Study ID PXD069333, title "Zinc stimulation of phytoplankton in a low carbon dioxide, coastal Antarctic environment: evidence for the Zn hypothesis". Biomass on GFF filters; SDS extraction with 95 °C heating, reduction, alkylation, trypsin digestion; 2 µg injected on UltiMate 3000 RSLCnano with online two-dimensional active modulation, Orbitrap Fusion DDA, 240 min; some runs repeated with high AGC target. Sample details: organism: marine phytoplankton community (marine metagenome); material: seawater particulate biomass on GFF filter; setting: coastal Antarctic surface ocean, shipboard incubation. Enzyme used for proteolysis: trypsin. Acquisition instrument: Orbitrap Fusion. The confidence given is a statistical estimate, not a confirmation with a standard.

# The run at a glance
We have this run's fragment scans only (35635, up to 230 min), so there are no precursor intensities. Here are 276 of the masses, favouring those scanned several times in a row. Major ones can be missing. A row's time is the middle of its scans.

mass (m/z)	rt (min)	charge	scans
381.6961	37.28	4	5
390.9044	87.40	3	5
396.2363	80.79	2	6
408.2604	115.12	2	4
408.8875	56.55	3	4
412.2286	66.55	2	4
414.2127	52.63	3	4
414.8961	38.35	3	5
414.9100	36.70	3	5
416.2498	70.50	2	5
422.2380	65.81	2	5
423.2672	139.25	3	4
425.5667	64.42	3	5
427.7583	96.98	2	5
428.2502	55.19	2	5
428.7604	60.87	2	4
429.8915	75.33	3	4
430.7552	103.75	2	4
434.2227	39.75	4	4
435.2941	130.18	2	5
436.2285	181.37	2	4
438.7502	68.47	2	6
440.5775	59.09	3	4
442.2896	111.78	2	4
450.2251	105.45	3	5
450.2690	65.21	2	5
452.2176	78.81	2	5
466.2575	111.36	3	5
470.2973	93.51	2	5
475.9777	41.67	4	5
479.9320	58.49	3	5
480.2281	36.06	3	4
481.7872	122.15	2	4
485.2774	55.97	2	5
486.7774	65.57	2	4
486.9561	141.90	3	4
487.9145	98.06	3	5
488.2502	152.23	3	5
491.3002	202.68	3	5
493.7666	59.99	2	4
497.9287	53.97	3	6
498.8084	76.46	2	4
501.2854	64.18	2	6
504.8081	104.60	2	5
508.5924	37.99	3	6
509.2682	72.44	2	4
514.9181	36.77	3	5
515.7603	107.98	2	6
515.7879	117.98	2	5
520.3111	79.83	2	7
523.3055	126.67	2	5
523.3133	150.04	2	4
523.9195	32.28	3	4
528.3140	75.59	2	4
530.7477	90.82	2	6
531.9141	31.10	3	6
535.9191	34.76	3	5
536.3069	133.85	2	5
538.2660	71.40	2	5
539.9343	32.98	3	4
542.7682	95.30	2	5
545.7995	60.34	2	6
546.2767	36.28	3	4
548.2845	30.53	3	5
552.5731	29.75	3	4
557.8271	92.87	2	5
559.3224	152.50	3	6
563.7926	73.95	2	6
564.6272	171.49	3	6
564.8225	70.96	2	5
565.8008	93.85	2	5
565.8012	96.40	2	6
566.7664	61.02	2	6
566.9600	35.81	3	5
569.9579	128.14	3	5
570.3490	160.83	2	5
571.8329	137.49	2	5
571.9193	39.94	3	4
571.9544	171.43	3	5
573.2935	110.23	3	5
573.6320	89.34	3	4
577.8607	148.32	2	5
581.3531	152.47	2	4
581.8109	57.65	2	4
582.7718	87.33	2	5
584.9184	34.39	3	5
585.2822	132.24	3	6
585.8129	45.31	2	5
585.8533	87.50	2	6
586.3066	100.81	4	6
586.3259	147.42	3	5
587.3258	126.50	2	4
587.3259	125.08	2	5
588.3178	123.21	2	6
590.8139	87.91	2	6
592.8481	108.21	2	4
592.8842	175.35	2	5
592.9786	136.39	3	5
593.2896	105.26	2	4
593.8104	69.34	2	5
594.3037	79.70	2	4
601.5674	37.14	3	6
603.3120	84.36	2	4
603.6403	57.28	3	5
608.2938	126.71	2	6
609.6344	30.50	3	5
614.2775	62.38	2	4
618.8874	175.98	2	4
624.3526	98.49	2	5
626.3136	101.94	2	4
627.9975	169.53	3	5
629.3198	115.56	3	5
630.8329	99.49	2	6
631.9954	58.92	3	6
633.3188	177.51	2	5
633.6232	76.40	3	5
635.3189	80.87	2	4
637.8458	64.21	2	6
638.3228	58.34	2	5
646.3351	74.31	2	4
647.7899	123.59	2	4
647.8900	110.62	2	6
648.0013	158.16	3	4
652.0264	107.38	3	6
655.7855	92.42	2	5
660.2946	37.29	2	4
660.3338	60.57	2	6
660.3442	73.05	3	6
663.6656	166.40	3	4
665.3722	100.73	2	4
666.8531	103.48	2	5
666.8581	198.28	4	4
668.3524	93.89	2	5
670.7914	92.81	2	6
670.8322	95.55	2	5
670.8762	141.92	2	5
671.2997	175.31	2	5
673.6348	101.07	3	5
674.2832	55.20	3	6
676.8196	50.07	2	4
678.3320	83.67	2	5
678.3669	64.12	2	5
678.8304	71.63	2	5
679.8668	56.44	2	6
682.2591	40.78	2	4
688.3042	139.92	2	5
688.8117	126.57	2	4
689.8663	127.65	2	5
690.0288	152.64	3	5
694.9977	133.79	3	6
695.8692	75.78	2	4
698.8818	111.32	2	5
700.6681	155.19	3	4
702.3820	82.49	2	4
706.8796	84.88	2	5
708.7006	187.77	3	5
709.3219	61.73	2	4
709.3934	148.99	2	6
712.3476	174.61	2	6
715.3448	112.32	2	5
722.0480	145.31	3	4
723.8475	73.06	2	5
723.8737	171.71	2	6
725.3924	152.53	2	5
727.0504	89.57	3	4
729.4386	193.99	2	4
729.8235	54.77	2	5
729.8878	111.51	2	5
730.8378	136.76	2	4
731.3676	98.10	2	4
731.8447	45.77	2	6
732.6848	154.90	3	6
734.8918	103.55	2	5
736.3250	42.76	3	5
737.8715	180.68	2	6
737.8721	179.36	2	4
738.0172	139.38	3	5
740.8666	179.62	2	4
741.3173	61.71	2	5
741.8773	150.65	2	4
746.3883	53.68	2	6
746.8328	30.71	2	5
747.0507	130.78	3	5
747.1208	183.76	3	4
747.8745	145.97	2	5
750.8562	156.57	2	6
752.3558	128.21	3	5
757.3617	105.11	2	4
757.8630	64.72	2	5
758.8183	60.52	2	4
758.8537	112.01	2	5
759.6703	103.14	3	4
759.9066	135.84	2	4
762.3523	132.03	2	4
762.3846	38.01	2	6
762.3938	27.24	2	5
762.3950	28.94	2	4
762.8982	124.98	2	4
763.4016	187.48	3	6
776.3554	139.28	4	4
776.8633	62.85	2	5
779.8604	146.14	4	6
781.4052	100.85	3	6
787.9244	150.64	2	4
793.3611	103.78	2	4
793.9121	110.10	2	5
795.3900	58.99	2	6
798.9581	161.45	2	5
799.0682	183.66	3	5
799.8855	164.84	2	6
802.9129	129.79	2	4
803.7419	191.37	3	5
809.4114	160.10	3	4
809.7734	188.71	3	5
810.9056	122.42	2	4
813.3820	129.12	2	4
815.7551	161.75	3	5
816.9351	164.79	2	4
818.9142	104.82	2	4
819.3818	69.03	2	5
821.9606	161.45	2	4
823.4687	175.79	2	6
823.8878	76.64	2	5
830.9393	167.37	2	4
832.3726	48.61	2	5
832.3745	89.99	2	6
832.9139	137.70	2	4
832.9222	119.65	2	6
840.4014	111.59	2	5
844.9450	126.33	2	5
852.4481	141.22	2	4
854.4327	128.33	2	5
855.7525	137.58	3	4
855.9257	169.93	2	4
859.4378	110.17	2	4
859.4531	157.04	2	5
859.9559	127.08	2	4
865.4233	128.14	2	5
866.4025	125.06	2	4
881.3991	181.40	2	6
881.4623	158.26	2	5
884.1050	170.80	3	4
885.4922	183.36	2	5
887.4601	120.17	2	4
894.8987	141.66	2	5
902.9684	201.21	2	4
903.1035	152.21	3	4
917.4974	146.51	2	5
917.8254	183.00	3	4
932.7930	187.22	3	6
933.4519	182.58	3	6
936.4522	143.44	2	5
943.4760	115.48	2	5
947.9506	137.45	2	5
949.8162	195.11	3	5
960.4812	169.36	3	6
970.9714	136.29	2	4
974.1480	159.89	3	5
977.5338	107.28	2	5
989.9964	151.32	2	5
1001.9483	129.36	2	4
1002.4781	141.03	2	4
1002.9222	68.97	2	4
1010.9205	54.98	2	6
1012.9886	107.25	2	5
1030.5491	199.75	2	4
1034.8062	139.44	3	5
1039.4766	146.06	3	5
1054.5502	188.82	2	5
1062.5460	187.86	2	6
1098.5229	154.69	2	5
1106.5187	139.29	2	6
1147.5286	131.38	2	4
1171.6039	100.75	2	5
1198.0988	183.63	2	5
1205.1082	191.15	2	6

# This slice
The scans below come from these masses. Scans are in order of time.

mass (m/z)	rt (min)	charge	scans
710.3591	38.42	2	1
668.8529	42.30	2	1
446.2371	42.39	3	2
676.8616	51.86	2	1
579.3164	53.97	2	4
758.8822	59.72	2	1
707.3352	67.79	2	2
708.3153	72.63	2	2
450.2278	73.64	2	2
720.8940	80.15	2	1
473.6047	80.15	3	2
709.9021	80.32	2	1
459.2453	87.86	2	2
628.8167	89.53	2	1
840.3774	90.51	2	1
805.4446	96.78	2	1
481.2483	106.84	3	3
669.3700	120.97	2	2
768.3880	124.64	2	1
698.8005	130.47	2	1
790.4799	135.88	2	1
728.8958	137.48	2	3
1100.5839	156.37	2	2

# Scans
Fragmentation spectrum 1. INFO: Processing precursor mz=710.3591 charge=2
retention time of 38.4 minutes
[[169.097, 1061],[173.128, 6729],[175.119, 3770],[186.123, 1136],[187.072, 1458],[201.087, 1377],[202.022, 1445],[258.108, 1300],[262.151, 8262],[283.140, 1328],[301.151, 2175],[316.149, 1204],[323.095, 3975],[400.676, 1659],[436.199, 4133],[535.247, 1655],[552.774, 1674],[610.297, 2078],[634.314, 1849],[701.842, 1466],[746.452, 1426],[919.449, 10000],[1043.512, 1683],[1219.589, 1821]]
Peaks accounted for: 175.119 = y1 +R; 262.151 = y2 +S; 535.247 = y5 +ASD; 634.314 = y6 +V; 919.449 = y9 +GDI; 1219.589 = y12 +DGK; 610.297 = y12++; 316.149 = b3 +SID; 173.128 = a2; 701.842 = parent-NH3++; 186.123 = internal GK; 301.151 = internal DGK
Likeliest peptide: SIDGKGDIVASDSR (0.99)

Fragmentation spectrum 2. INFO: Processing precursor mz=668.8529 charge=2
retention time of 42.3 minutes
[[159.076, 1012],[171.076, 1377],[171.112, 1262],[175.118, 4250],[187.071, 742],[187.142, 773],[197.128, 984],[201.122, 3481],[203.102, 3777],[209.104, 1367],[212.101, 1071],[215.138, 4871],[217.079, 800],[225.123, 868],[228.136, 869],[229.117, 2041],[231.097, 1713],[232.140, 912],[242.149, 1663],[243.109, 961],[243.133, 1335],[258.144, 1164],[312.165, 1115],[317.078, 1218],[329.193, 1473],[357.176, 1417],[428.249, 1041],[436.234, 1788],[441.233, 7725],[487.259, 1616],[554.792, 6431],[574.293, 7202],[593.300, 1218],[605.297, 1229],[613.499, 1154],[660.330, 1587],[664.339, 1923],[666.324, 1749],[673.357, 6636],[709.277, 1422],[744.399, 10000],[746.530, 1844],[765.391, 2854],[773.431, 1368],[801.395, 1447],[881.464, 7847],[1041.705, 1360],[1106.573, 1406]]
Peaks accounted for: 175.118 = y1 +R; 232.140 = y2 +G; 329.193 = y3 +P; 487.259 = y5 +GT; 574.293 = y6 +S; 673.357 = y7 +V; 744.399 = y8 +A; 881.464 = y9 +H; 441.233 = y9++; 554.792 = y12++ +AGV; 229.117 = b2 +LD; 357.176 = b4 +AG; 593.300 = b6 +VH; 664.339 = b7 +A; 312.165 = y3-NH3; 201.122 = a2; 660.330 = parent-NH3++; 159.076 = internal GT; 171.112 = internal AV; 187.071 = internal DA; 209.104 = internal HA; 228.136 = internal AGV; 258.144 = internal AVS
Likeliest peptide: LDAGVHAVSGTPGR (0.99)

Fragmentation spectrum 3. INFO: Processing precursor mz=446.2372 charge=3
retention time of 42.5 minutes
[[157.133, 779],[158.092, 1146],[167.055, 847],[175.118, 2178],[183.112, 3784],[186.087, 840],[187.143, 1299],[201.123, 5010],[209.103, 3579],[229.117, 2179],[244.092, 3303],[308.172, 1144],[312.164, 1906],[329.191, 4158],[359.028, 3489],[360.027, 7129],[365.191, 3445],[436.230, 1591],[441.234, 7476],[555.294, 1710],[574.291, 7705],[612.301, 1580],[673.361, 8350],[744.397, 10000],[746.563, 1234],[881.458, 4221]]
Same neutral mass as scan 2, in a different charge state and at about the same time. Recurring here: that scan's b2, y1, y3, y6, y7, y8, y9 and y9++.
Peaks accounted for: 175.118 = y1 +R; 329.191 = y3 +PG; 574.291 = y6 +SGT; 673.361 = y7 +V; 744.397 = y8 +A; 881.458 = y9 +H; 441.234 = y9++; 229.117 = b2 +LD; 158.092 = y1-NH3; 312.164 = y3-NH3; 201.123 = a2; 209.103 = internal HA; 244.092 = internal DAG; 308.172 = internal VHA; 365.191 = internal AGVH
Likeliest peptide: LDAGVHAVSGTPGR (0.99)

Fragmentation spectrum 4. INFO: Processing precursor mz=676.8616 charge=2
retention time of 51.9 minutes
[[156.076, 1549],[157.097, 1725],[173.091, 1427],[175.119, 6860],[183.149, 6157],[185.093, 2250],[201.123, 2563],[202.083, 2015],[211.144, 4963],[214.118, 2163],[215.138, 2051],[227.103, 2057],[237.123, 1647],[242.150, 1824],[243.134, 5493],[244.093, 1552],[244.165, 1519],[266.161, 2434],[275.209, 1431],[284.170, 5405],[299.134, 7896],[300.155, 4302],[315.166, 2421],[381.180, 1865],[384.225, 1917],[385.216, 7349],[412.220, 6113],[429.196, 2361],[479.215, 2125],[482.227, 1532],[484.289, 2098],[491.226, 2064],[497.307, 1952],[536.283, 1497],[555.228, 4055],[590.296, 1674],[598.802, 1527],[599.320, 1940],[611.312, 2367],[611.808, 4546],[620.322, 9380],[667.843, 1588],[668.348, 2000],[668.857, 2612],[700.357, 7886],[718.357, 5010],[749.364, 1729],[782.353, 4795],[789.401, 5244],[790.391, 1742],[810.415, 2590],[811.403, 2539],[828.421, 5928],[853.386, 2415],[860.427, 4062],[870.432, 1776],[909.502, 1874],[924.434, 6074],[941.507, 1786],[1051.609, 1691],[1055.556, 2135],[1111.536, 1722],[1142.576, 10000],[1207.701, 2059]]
Peaks accounted for: 284.170 = y2 +HK; 385.216 = y3 +T; 484.289 = y4 +V; 599.320 = y5 +D; 700.357 = y6 +T; 828.421 = y7 +Q; 941.507 = y8 +L; 1055.556 = y9 +N; 1142.576 = y10 +S; 620.322 = y11++ +P; 211.144 = b2 +LP; 412.220 = b4 +SN; 266.161 = y2-H2O; 810.415 = y7-H2O; 811.403 = y7-NH3; 611.312 = y11-H2O++; 611.808 = y11-NH3++; 183.149 = a2; 384.225 = a4; 668.348 = parent-NH3++; 157.097 = internal PS-CO; 185.093 = internal PS; 201.123 = internal VT; 202.083 = internal SN; 242.150 = internal LQ; 299.134 = internal PSN; 315.166 = internal SNL
Likeliest peptide: LPSNLQTDVTHK (0.99)

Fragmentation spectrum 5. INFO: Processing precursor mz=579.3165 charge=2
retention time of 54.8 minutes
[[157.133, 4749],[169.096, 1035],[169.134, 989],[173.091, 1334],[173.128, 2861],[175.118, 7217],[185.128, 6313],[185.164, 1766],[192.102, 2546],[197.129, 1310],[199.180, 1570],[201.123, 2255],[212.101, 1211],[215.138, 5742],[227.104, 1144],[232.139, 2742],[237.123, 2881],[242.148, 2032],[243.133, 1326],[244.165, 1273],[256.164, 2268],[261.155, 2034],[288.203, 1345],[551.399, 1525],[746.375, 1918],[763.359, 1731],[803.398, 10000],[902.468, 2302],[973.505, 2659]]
Peaks accounted for: 175.118 = y1 +R; 232.139 = y2 +G; 746.375 = y7; 803.398 = y8 +G; 902.468 = y9 +V; 973.505 = y10 +A; 185.128 = b2 +IA; 256.164 = b3 +A; 157.133 = a2; 197.129 = internal IT-H2O; 215.138 = internal IT; 242.148 = internal QI
Likeliest peptide: IAAVGGQITDGR (0.99)

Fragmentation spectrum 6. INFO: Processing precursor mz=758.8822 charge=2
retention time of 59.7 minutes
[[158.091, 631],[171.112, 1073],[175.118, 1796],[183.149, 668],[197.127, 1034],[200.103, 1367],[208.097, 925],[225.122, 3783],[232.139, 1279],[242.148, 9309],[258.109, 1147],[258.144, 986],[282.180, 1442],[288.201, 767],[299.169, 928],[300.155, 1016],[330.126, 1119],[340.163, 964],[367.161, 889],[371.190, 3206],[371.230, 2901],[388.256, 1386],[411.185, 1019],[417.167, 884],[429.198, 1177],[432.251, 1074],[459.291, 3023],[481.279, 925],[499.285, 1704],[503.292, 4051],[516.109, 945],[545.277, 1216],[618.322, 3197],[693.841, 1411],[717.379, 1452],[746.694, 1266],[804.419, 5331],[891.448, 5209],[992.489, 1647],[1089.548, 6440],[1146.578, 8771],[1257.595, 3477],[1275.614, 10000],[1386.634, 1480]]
Peaks accounted for: 175.118 = y1 +R; 232.139 = y2 +G; 432.251 = y4 +TV; 503.292 = y5 +A; 618.322 = y6 +D; 717.379 = y7 +V; 804.419 = y8 +S; 891.448 = y9 +S; 992.489 = y10 +T; 1089.548 = y11 +P; 545.277 = y11++; 1146.578 = y12 +G; 1275.614 = y13 +E; 242.148 = b2 +LQ; 371.190 = b3 +E; 158.091 = y1-NH3; 1257.595 = y13-H2O; 1386.634 = y14-NH3; 225.122 = b2-NH3; 411.185 = b4-NH3; 258.109 = internal QE; 258.144 = internal TVG
Likeliest peptide: LQEGPTSSVDATVGR (0.99)

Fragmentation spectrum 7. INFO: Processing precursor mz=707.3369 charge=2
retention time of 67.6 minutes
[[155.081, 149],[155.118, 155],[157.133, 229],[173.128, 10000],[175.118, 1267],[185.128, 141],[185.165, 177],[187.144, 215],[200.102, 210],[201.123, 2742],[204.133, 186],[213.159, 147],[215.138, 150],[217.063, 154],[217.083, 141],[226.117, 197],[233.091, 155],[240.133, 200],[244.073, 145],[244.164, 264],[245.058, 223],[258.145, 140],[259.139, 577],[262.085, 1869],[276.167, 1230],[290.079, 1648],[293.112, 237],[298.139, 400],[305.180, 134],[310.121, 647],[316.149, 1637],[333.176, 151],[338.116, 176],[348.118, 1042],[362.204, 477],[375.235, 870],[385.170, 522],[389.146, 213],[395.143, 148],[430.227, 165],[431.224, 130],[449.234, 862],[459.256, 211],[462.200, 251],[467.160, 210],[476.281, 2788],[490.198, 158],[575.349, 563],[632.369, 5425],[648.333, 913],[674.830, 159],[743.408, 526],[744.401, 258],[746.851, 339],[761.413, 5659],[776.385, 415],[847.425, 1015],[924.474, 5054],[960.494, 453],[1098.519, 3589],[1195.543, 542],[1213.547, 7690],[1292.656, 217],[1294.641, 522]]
Peaks accounted for: 175.118 = y1 +R; 276.167 = y2 +T; 375.235 = y3 +V; 476.281 = y4 +T; 575.349 = y5 +V; 632.369 = y6 +G; 761.413 = y7 +E; 924.474 = y8 +Y; 1098.519 = y9 +C(pam); 1213.547 = y10 +D; 201.123 = b2 +TV; 316.149 = b3 +D; 490.198 = b4 +C(pam); 259.139 = y2-NH3; 459.256 = y4-NH3; 743.408 = y7-H2O; 1195.543 = y10-H2O; 298.139 = b3-H2O; 173.128 = a2; 462.200 = a4; 240.133 = internal GVT-H2O; 258.145 = internal GVT; 262.085 = internal DC(pam)-CO; 290.079 = internal DC(pam); 293.112 = internal YE; 310.121 = internal C(pam)Y-CO; 338.116 = internal C(pam)Y; 389.146 = internal VDC(pam); 467.160 = internal C(pam)YE
Likeliest peptide: TVDC(pam)YEGVTVTR (0.90)

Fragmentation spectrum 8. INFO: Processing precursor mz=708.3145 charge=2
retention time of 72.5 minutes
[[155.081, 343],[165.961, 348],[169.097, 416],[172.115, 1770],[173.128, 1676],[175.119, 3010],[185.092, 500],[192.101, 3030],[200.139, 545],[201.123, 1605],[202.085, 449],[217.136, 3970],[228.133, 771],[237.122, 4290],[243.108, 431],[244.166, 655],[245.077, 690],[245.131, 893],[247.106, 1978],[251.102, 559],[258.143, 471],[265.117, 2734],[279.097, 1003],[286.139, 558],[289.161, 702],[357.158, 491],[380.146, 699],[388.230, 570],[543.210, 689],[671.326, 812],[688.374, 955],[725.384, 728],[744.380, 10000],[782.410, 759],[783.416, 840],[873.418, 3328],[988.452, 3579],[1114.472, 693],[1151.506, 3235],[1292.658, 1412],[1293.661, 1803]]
Peaks accounted for: 175.119 = y1 +R; 289.161 = y2 +N; 388.230 = y3 +V; 744.380 = y6 +PMQ; 873.418 = y7 +E; 988.452 = y8 +D; 1151.506 = y9 +Y; 265.117 = b2 +YT; 543.210 = b4 +YD; 247.106 = b2-H2O; 237.122 = a2; 200.139 = internal QV-CO; 228.133 = internal QV; 245.077 = internal DE; 251.102 = internal YD-CO; 279.097 = internal YD; 357.158 = internal PMQ; 380.146 = internal TYD
Likeliest peptide: YTYDEPMQVNR (0.99)

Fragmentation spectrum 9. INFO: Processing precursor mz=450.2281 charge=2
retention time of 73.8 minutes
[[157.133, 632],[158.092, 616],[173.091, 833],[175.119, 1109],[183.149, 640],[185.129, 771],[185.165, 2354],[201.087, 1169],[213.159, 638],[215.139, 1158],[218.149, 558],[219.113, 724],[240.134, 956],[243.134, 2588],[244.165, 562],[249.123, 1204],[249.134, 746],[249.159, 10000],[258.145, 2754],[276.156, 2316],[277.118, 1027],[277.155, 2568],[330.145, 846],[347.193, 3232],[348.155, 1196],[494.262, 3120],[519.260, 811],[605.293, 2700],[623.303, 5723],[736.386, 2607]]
Peaks accounted for: none
Likeliest peptide: unknown

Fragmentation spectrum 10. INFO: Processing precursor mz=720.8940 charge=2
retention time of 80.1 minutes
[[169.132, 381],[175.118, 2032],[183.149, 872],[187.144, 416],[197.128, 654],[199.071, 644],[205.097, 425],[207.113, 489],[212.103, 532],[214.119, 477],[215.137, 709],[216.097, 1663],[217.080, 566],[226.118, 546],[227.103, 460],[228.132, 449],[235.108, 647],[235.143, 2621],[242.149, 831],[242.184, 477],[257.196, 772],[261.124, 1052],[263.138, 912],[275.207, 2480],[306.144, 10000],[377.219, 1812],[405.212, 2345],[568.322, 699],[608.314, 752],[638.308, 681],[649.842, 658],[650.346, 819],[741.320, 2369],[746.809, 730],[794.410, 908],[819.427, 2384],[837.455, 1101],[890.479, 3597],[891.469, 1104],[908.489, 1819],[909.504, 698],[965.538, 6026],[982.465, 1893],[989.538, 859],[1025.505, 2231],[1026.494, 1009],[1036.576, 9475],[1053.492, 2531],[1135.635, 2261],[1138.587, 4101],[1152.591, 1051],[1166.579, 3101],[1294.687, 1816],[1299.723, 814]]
Peaks accounted for: 275.207 = y2 +KK; 965.538 = y9; 1036.576 = y10 +A; 1135.635 = y11 +V; 568.322 = y11++; 306.144 = b3 +AAY; 405.212 = b4 +V; 741.320 = b8; 982.465 = b10 +LQ; 1053.492 = b11 +A; 1166.579 = b12 +L; 1294.687 = b13 +K; 257.196 = y2-H2O; 377.219 = a4; 1025.505 = a11; 1138.587 = a12; 207.113 = internal AY-CO; 228.132 = internal VAG; 235.108 = internal AY; 235.143 = internal YV-CO; 242.149 = internal LQ; 242.184 = internal LK; 263.138 = internal YV
Likeliest peptide: AAYVAGADLQALKK with a sodium ion in place of a proton (+21.982 Da); the site is not settled (0.90)

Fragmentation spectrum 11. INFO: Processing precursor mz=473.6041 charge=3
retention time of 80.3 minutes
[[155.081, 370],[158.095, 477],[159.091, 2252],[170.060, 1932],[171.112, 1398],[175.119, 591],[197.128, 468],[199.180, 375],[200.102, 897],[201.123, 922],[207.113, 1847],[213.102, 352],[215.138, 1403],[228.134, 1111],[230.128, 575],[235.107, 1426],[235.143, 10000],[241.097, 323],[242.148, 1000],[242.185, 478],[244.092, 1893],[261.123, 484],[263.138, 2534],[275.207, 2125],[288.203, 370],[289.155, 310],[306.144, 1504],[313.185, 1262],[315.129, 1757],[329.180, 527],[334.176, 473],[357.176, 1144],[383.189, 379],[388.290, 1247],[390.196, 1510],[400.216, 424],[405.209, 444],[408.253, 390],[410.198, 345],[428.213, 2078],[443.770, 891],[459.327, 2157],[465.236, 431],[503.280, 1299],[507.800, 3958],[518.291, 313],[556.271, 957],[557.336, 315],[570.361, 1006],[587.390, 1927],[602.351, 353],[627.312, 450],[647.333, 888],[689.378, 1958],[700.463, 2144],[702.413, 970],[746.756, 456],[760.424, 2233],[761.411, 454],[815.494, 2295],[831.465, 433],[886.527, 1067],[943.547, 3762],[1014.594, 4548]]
Compared with scan 10, the neutral mass is about 21.98 Da lighter. Recurring here: that scan's b3, b4 and y2. Moved by the same mass, divided by the ion's charge: scan 10's y9 to 943.547, y10 to 1014.594, y11++ to 557.336.
Peaks accounted for: 275.207 = y2 +KK; 388.290 = y3 +L; 459.327 = y4 +A; 587.390 = y5 +Q; 700.463 = y6 +L; 815.494 = y7 +D; 408.253 = y7++; 886.527 = y8 +A; 443.770 = y8++; 943.547 = y9 +G; 1014.594 = y10 +A; 507.800 = y10++; 557.336 = y11++ +V; 306.144 = b3 +AAY; 405.209 = b4 +V; 570.361 = y5-NH3; 200.102 = internal AGA; 228.134 = internal VAG; 244.092 = internal GAD; 313.185 = internal LQA; 315.129 = internal AGAD; 334.176 = internal AYV; 357.176 = internal DLQ; 428.213 = internal ADLQ
Likeliest peptide: AAYVAGADLQALKK (0.99)

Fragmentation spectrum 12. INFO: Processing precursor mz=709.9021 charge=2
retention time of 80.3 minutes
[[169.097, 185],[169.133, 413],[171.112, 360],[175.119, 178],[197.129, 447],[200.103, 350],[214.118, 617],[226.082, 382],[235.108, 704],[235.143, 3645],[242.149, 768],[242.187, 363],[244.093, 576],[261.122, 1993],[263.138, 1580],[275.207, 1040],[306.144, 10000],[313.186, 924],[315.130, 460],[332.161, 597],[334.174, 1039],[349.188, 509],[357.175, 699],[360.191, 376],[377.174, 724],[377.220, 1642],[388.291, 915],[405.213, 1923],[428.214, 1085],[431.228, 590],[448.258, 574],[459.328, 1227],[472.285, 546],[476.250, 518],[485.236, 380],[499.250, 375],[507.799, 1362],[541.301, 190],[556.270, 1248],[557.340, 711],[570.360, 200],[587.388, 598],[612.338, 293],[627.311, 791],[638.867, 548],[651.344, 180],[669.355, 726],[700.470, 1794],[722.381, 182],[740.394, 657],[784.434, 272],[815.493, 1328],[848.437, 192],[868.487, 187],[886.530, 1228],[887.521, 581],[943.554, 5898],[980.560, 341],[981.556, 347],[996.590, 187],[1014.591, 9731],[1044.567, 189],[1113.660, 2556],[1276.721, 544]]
Same neutral mass as scan 11, in a different charge state and at about the same time. Shared peaks include that scan's y4, y5, y6, y7, y8, y9, y10 and y10++.
Peaks accounted for: 275.207 = y2 +KK; 388.291 = y3 +L; 459.328 = y4 +A; 587.388 = y5 +Q; 700.470 = y6 +L; 815.493 = y7 +D; 886.530 = y8 +A; 943.554 = y9 +G; 472.285 = y9++; 1014.591 = y10 +A; 507.799 = y10++; 1113.660 = y11 +V; 1276.721 = y12 +Y; 638.867 = y12++; 306.144 = b3 +AAY; 405.213 = b4 +V; 476.250 = b5 +A; 570.360 = y5-NH3; 996.590 = y10-H2O; 377.220 = a4; 171.112 = internal VA; 200.103 = internal QA; 235.108 = internal AY; 235.143 = internal YV-CO; 242.149 = internal LQ; 242.187 = internal LK; 244.093 = internal GAD; 263.138 = internal YV; 313.186 = internal LQA; 315.130 = internal AGAD; 334.174 = internal AYV; 357.175 = internal DLQ; 428.214 = internal ADLQ
Likeliest peptide: AAYVAGADLQALKK (0.99)

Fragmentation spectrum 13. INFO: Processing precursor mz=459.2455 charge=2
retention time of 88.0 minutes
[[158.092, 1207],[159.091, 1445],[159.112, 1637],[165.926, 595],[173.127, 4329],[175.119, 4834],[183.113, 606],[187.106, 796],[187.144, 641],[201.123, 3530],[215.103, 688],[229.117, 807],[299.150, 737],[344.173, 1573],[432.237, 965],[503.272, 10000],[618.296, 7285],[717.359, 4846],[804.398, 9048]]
Peaks accounted for: 175.119 = y1 +R; 432.237 = y3 +AW; 503.272 = y4 +A; 618.296 = y5 +D; 717.359 = y6 +V; 804.398 = y7 +S; 201.123 = b2 +IS; 158.092 = y1-NH3; 344.173 = y2-NH3; 183.113 = b2-H2O; 173.127 = a2; 159.112 = internal SV-CO; 187.106 = internal SV; 215.103 = internal VD; 159.091 = imm(W)
Likeliest peptide: ISVDAAWR (0.99)

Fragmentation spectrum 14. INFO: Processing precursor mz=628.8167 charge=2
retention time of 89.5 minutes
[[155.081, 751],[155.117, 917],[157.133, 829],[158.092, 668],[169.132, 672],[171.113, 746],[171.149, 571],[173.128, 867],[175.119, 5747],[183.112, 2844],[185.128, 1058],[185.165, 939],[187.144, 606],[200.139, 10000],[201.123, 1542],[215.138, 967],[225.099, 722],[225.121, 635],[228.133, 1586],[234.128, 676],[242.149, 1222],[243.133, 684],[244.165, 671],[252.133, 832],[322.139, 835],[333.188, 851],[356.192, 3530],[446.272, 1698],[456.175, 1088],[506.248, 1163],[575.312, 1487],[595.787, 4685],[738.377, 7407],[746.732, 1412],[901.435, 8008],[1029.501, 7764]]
Peaks accounted for: 175.119 = y1 +R; 333.188 = y3 +SA; 446.272 = y4 +I; 575.312 = y5 +E; 738.377 = y6 +Y; 901.435 = y7 +Y; 1029.501 = y8 +Q; 228.133 = b2 +NL; 356.192 = b3 +Q; 158.092 = y1-NH3; 506.248 = y8-H2O++; 200.139 = a2; 173.128 = internal IS-CO; 183.112 = internal IS-H2O; 201.123 = internal IS; 215.138 = internal EI-CO; 225.121 = internal EI-H2O; 242.149 = internal LQ; 243.133 = internal EI; 456.175 = internal YYE
Likeliest peptide: NLQYYEISAR (0.99)

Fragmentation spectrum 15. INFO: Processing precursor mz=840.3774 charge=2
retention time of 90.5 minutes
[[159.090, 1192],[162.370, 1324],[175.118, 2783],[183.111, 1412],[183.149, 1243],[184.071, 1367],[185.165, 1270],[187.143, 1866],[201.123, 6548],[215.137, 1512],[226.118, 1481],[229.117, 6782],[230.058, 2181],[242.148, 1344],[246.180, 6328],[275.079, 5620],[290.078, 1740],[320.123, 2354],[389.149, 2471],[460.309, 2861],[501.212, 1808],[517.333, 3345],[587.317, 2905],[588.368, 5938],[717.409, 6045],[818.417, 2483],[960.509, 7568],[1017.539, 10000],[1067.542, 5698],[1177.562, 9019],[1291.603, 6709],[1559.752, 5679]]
Peaks accounted for: 246.180 = y2 +VK; 460.309 = y4 +TI; 517.333 = y5 +G; 588.368 = y6 +A; 717.409 = y7 +E; 960.509 = y9 +GW; 1017.539 = y10 +G; 1177.562 = y11 +C(cam); 1291.603 = y12 +N; 229.117 = b2 +VE; 389.149 = b3 +C(cam); 201.123 = a2; 187.143 = internal TI-CO; 215.137 = internal TI; 275.079 = internal C(cam)N; 290.078 = internal EC(cam); 159.090 = imm(W)
Likeliest peptide: VEC(cam)NC(cam)GGWEAGTIVK (0.99)

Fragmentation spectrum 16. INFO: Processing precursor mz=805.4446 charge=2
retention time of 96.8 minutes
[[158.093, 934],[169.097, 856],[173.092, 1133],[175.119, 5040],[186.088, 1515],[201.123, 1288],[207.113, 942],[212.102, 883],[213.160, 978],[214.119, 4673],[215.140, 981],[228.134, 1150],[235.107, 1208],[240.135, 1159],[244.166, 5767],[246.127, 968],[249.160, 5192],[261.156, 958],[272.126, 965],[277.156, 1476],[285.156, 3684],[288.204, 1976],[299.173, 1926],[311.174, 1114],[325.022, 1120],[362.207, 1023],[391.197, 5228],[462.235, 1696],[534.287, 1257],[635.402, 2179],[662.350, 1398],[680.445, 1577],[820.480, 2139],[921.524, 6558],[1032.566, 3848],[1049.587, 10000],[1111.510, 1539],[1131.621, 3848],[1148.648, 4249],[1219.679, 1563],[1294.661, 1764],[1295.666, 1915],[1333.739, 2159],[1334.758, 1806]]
Peaks accounted for: 175.119 = y1 +R; 288.204 = y2 +L; 635.402 = y5 +PHL; 820.480 = y7 +NA; 921.524 = y8 +T; 1049.587 = y9 +Q; 1148.648 = y10 +V; 1219.679 = y11 +A; 1333.739 = y12 +N; 277.156 = b2 +YL; 391.197 = b3 +N; 462.235 = b4 +A; 158.093 = y1-NH3; 1032.566 = y9-NH3; 1131.621 = y10-NH3; 249.160 = a2; 169.097 = internal AP; 186.088 = internal NA; 228.134 = internal LN; 285.156 = internal NAV; 299.173 = internal LNA
Likeliest peptide: YLNAVQTNAPHLLR (0.99)

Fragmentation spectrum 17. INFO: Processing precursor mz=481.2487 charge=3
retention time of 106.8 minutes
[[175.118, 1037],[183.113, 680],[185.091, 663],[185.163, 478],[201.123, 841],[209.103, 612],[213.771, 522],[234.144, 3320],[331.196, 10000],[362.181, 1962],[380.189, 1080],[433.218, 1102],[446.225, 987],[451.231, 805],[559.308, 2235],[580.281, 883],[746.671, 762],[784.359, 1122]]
Peaks accounted for: 234.144 = y2 +SK; 331.196 = y3 +P; 446.225 = y4 +D; 559.308 = y5 +L; 380.189 = b3 +ELH; 451.231 = b4 +A; 784.359 = b7 +FGE; 362.181 = b3-H2O; 433.218 = b4-H2O; 580.281 = b5-H2O; 185.091 = internal PS; 209.103 = internal HA
Likeliest peptide: ELHAFGEVLDPSK (0.99)

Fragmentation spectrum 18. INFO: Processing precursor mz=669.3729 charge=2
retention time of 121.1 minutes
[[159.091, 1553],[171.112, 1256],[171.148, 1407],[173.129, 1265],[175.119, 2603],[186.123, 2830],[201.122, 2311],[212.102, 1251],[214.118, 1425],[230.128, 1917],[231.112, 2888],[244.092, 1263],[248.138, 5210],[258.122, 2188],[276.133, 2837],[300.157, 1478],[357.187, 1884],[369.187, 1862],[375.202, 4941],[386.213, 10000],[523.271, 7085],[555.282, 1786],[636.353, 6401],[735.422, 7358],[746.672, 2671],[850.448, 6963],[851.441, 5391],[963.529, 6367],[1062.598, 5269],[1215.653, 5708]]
Peaks accounted for: 175.119 = y1 +R; 386.213 = y3 +PN; 523.271 = y4 +H; 636.353 = y5 +L; 735.422 = y6 +V; 850.448 = y7 +D; 963.529 = y8 +I; 1062.598 = y9 +V; 276.133 = b2 +QF; 375.202 = b3 +V; 369.187 = y3-NH3; 258.122 = b2-H2O; 357.187 = b3-H2O; 248.138 = a2; 212.102 = internal PN
Likeliest peptide: QFVIDVLHPNR (0.90)

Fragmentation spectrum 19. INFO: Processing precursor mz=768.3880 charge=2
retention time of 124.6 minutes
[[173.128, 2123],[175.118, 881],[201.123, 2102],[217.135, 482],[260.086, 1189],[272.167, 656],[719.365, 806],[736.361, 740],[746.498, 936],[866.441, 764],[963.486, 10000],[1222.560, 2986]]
Peaks accounted for: 175.118 = y1 +R; 719.365 = y6; 866.441 = y7 +F; 963.486 = y8 +P; 1222.560 = y11 +SGD; 201.123 = b2 +LS; 173.128 = a2; 260.086 = internal SGD
Likeliest peptide: LSISGDPFTVNETR (0.90)

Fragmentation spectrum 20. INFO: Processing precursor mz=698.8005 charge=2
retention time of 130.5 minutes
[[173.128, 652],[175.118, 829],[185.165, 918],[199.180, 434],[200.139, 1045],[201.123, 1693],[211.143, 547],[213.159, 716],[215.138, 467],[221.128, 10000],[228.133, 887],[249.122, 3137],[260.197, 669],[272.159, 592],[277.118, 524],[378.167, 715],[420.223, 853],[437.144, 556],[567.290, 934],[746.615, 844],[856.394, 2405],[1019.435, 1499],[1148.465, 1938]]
Peaks accounted for: 260.197 = y2 +LK; 420.223 = y3 +C(cam); 567.290 = y4 +F; 1019.435 = y7 +YC(cam)E; 1148.465 = y8 +E; 249.122 = b2 +TF; 378.167 = b3 +E; 221.128 = a2; 277.118 = internal FE; 437.144 = internal C(cam)EF
Likeliest peptide: TFEYC(cam)EFC(cam)LK (0.99)

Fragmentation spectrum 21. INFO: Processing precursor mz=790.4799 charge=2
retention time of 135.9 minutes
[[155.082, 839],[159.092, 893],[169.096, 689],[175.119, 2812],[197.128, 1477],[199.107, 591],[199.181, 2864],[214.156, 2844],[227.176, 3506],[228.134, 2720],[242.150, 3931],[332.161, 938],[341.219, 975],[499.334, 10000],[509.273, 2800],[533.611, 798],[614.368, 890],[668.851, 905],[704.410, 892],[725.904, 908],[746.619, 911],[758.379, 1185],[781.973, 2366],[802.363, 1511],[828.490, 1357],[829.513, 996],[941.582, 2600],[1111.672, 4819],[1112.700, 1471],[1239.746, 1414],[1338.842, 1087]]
Peaks accounted for: 175.119 = y1 +R; 499.334 = y4 +PVK; 614.368 = y5 +D; 828.490 = y7 +TI; 941.582 = y8 +L; 1111.672 = y10 +GL; 1239.746 = y11 +Q; 242.150 = b2 +QL; 341.219 = b3 +V; 509.273 = b5-NH3; 214.156 = a2; 781.973 = parent-NH3++; 197.128 = internal PV; 199.181 = internal LL-CO; 227.176 = internal LL; 228.134 = internal VQ
Likeliest peptide: QLVQGLLTIDPVKR (0.99)

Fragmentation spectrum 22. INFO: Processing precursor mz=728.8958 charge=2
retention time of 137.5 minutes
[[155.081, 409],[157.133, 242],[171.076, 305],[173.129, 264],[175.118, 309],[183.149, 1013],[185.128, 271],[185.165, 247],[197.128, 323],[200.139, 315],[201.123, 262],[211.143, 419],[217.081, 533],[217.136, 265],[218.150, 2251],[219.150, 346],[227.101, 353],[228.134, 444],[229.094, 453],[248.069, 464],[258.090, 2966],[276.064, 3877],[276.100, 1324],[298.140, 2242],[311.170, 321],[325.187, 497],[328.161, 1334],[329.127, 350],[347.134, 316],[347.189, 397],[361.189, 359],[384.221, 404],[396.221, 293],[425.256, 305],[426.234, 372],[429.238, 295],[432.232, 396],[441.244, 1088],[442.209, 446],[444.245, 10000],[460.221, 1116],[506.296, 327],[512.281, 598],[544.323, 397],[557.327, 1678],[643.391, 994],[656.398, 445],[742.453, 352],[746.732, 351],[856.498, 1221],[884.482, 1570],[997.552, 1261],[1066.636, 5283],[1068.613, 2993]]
Peaks accounted for: 218.150 = y2 +AK; 347.189 = y3 +E; 444.245 = y4 +P; 557.327 = y5 +L; 656.398 = y6 +V; 884.482 = y8 +NN; 1068.613 = y10 +AI; 276.100 = b3 +GSM; 460.221 = b5 +LA; 200.139 = y2-H2O; 201.123 = y2-NH3; 426.234 = y4-H2O; 258.090 = b3-H2O; 442.209 = b5-H2O; 157.133 = internal LA-CO; 183.149 = internal LP-CO; 185.128 = internal LA; 211.143 = internal LP; 227.101 = internal PE; 228.134 = internal IN; 229.094 = internal NN; 298.140 = internal PEA; 328.161 = internal NNV; 441.244 = internal INNV
Likeliest peptide: GSMLAINNVLPEAK (0.99)

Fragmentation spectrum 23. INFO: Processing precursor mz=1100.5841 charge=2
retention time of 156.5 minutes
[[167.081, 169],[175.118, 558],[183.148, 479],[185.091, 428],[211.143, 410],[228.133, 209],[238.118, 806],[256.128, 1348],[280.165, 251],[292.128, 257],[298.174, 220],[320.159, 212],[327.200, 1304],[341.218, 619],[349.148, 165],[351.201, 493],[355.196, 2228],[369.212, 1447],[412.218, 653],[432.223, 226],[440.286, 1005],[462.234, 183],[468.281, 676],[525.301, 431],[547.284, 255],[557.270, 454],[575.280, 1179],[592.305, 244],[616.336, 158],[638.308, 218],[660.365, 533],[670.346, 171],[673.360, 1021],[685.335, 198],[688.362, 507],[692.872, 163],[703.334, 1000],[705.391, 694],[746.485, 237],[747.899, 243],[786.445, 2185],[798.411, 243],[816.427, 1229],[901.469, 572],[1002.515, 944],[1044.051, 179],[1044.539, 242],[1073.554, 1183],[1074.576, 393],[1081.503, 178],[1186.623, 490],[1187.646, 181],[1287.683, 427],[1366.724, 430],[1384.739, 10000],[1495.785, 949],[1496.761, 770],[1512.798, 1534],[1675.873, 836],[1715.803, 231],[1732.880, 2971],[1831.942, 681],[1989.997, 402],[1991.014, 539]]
Peaks accounted for: none
Likeliest peptide: not identified

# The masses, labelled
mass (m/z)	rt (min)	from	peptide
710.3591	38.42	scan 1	SIDGKGDIVASDSR
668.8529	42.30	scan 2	LDAGVHAVSGTPGR
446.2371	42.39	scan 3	LDAGVHAVSGTPGR
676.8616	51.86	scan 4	LPSNLQTDVTHK
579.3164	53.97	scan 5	IAAVGGQITDGR
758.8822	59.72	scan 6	LQEGPTSSVDATVGR
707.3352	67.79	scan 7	TVDC(pam)YEGVTVTR
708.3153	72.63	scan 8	YTYDEPMQVNR
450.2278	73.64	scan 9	unassigned
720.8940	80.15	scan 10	AAYVAGADLQALKK with a sodium ion in place of a proton (+21.982 Da) (unlocalised)
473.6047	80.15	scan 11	AAYVAGADLQALKK
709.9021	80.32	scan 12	AAYVAGADLQALKK
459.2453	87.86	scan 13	ISVDAAWR
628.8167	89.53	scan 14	NLQYYEISAR
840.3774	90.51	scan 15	VEC(cam)NC(cam)GGWEAGTIVK
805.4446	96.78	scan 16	YLNAVQTNAPHLLR
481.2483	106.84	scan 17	ELHAFGEVLDPSK
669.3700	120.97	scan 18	QFVIDVLHPNR
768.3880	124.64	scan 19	LSISGDPFTVNETR
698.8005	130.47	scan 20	TFEYC(cam)EFC(cam)LK
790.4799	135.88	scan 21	QLVQGLLTIDPVKR
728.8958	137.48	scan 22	GSMLAINNVLPEAK
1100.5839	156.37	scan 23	unassigned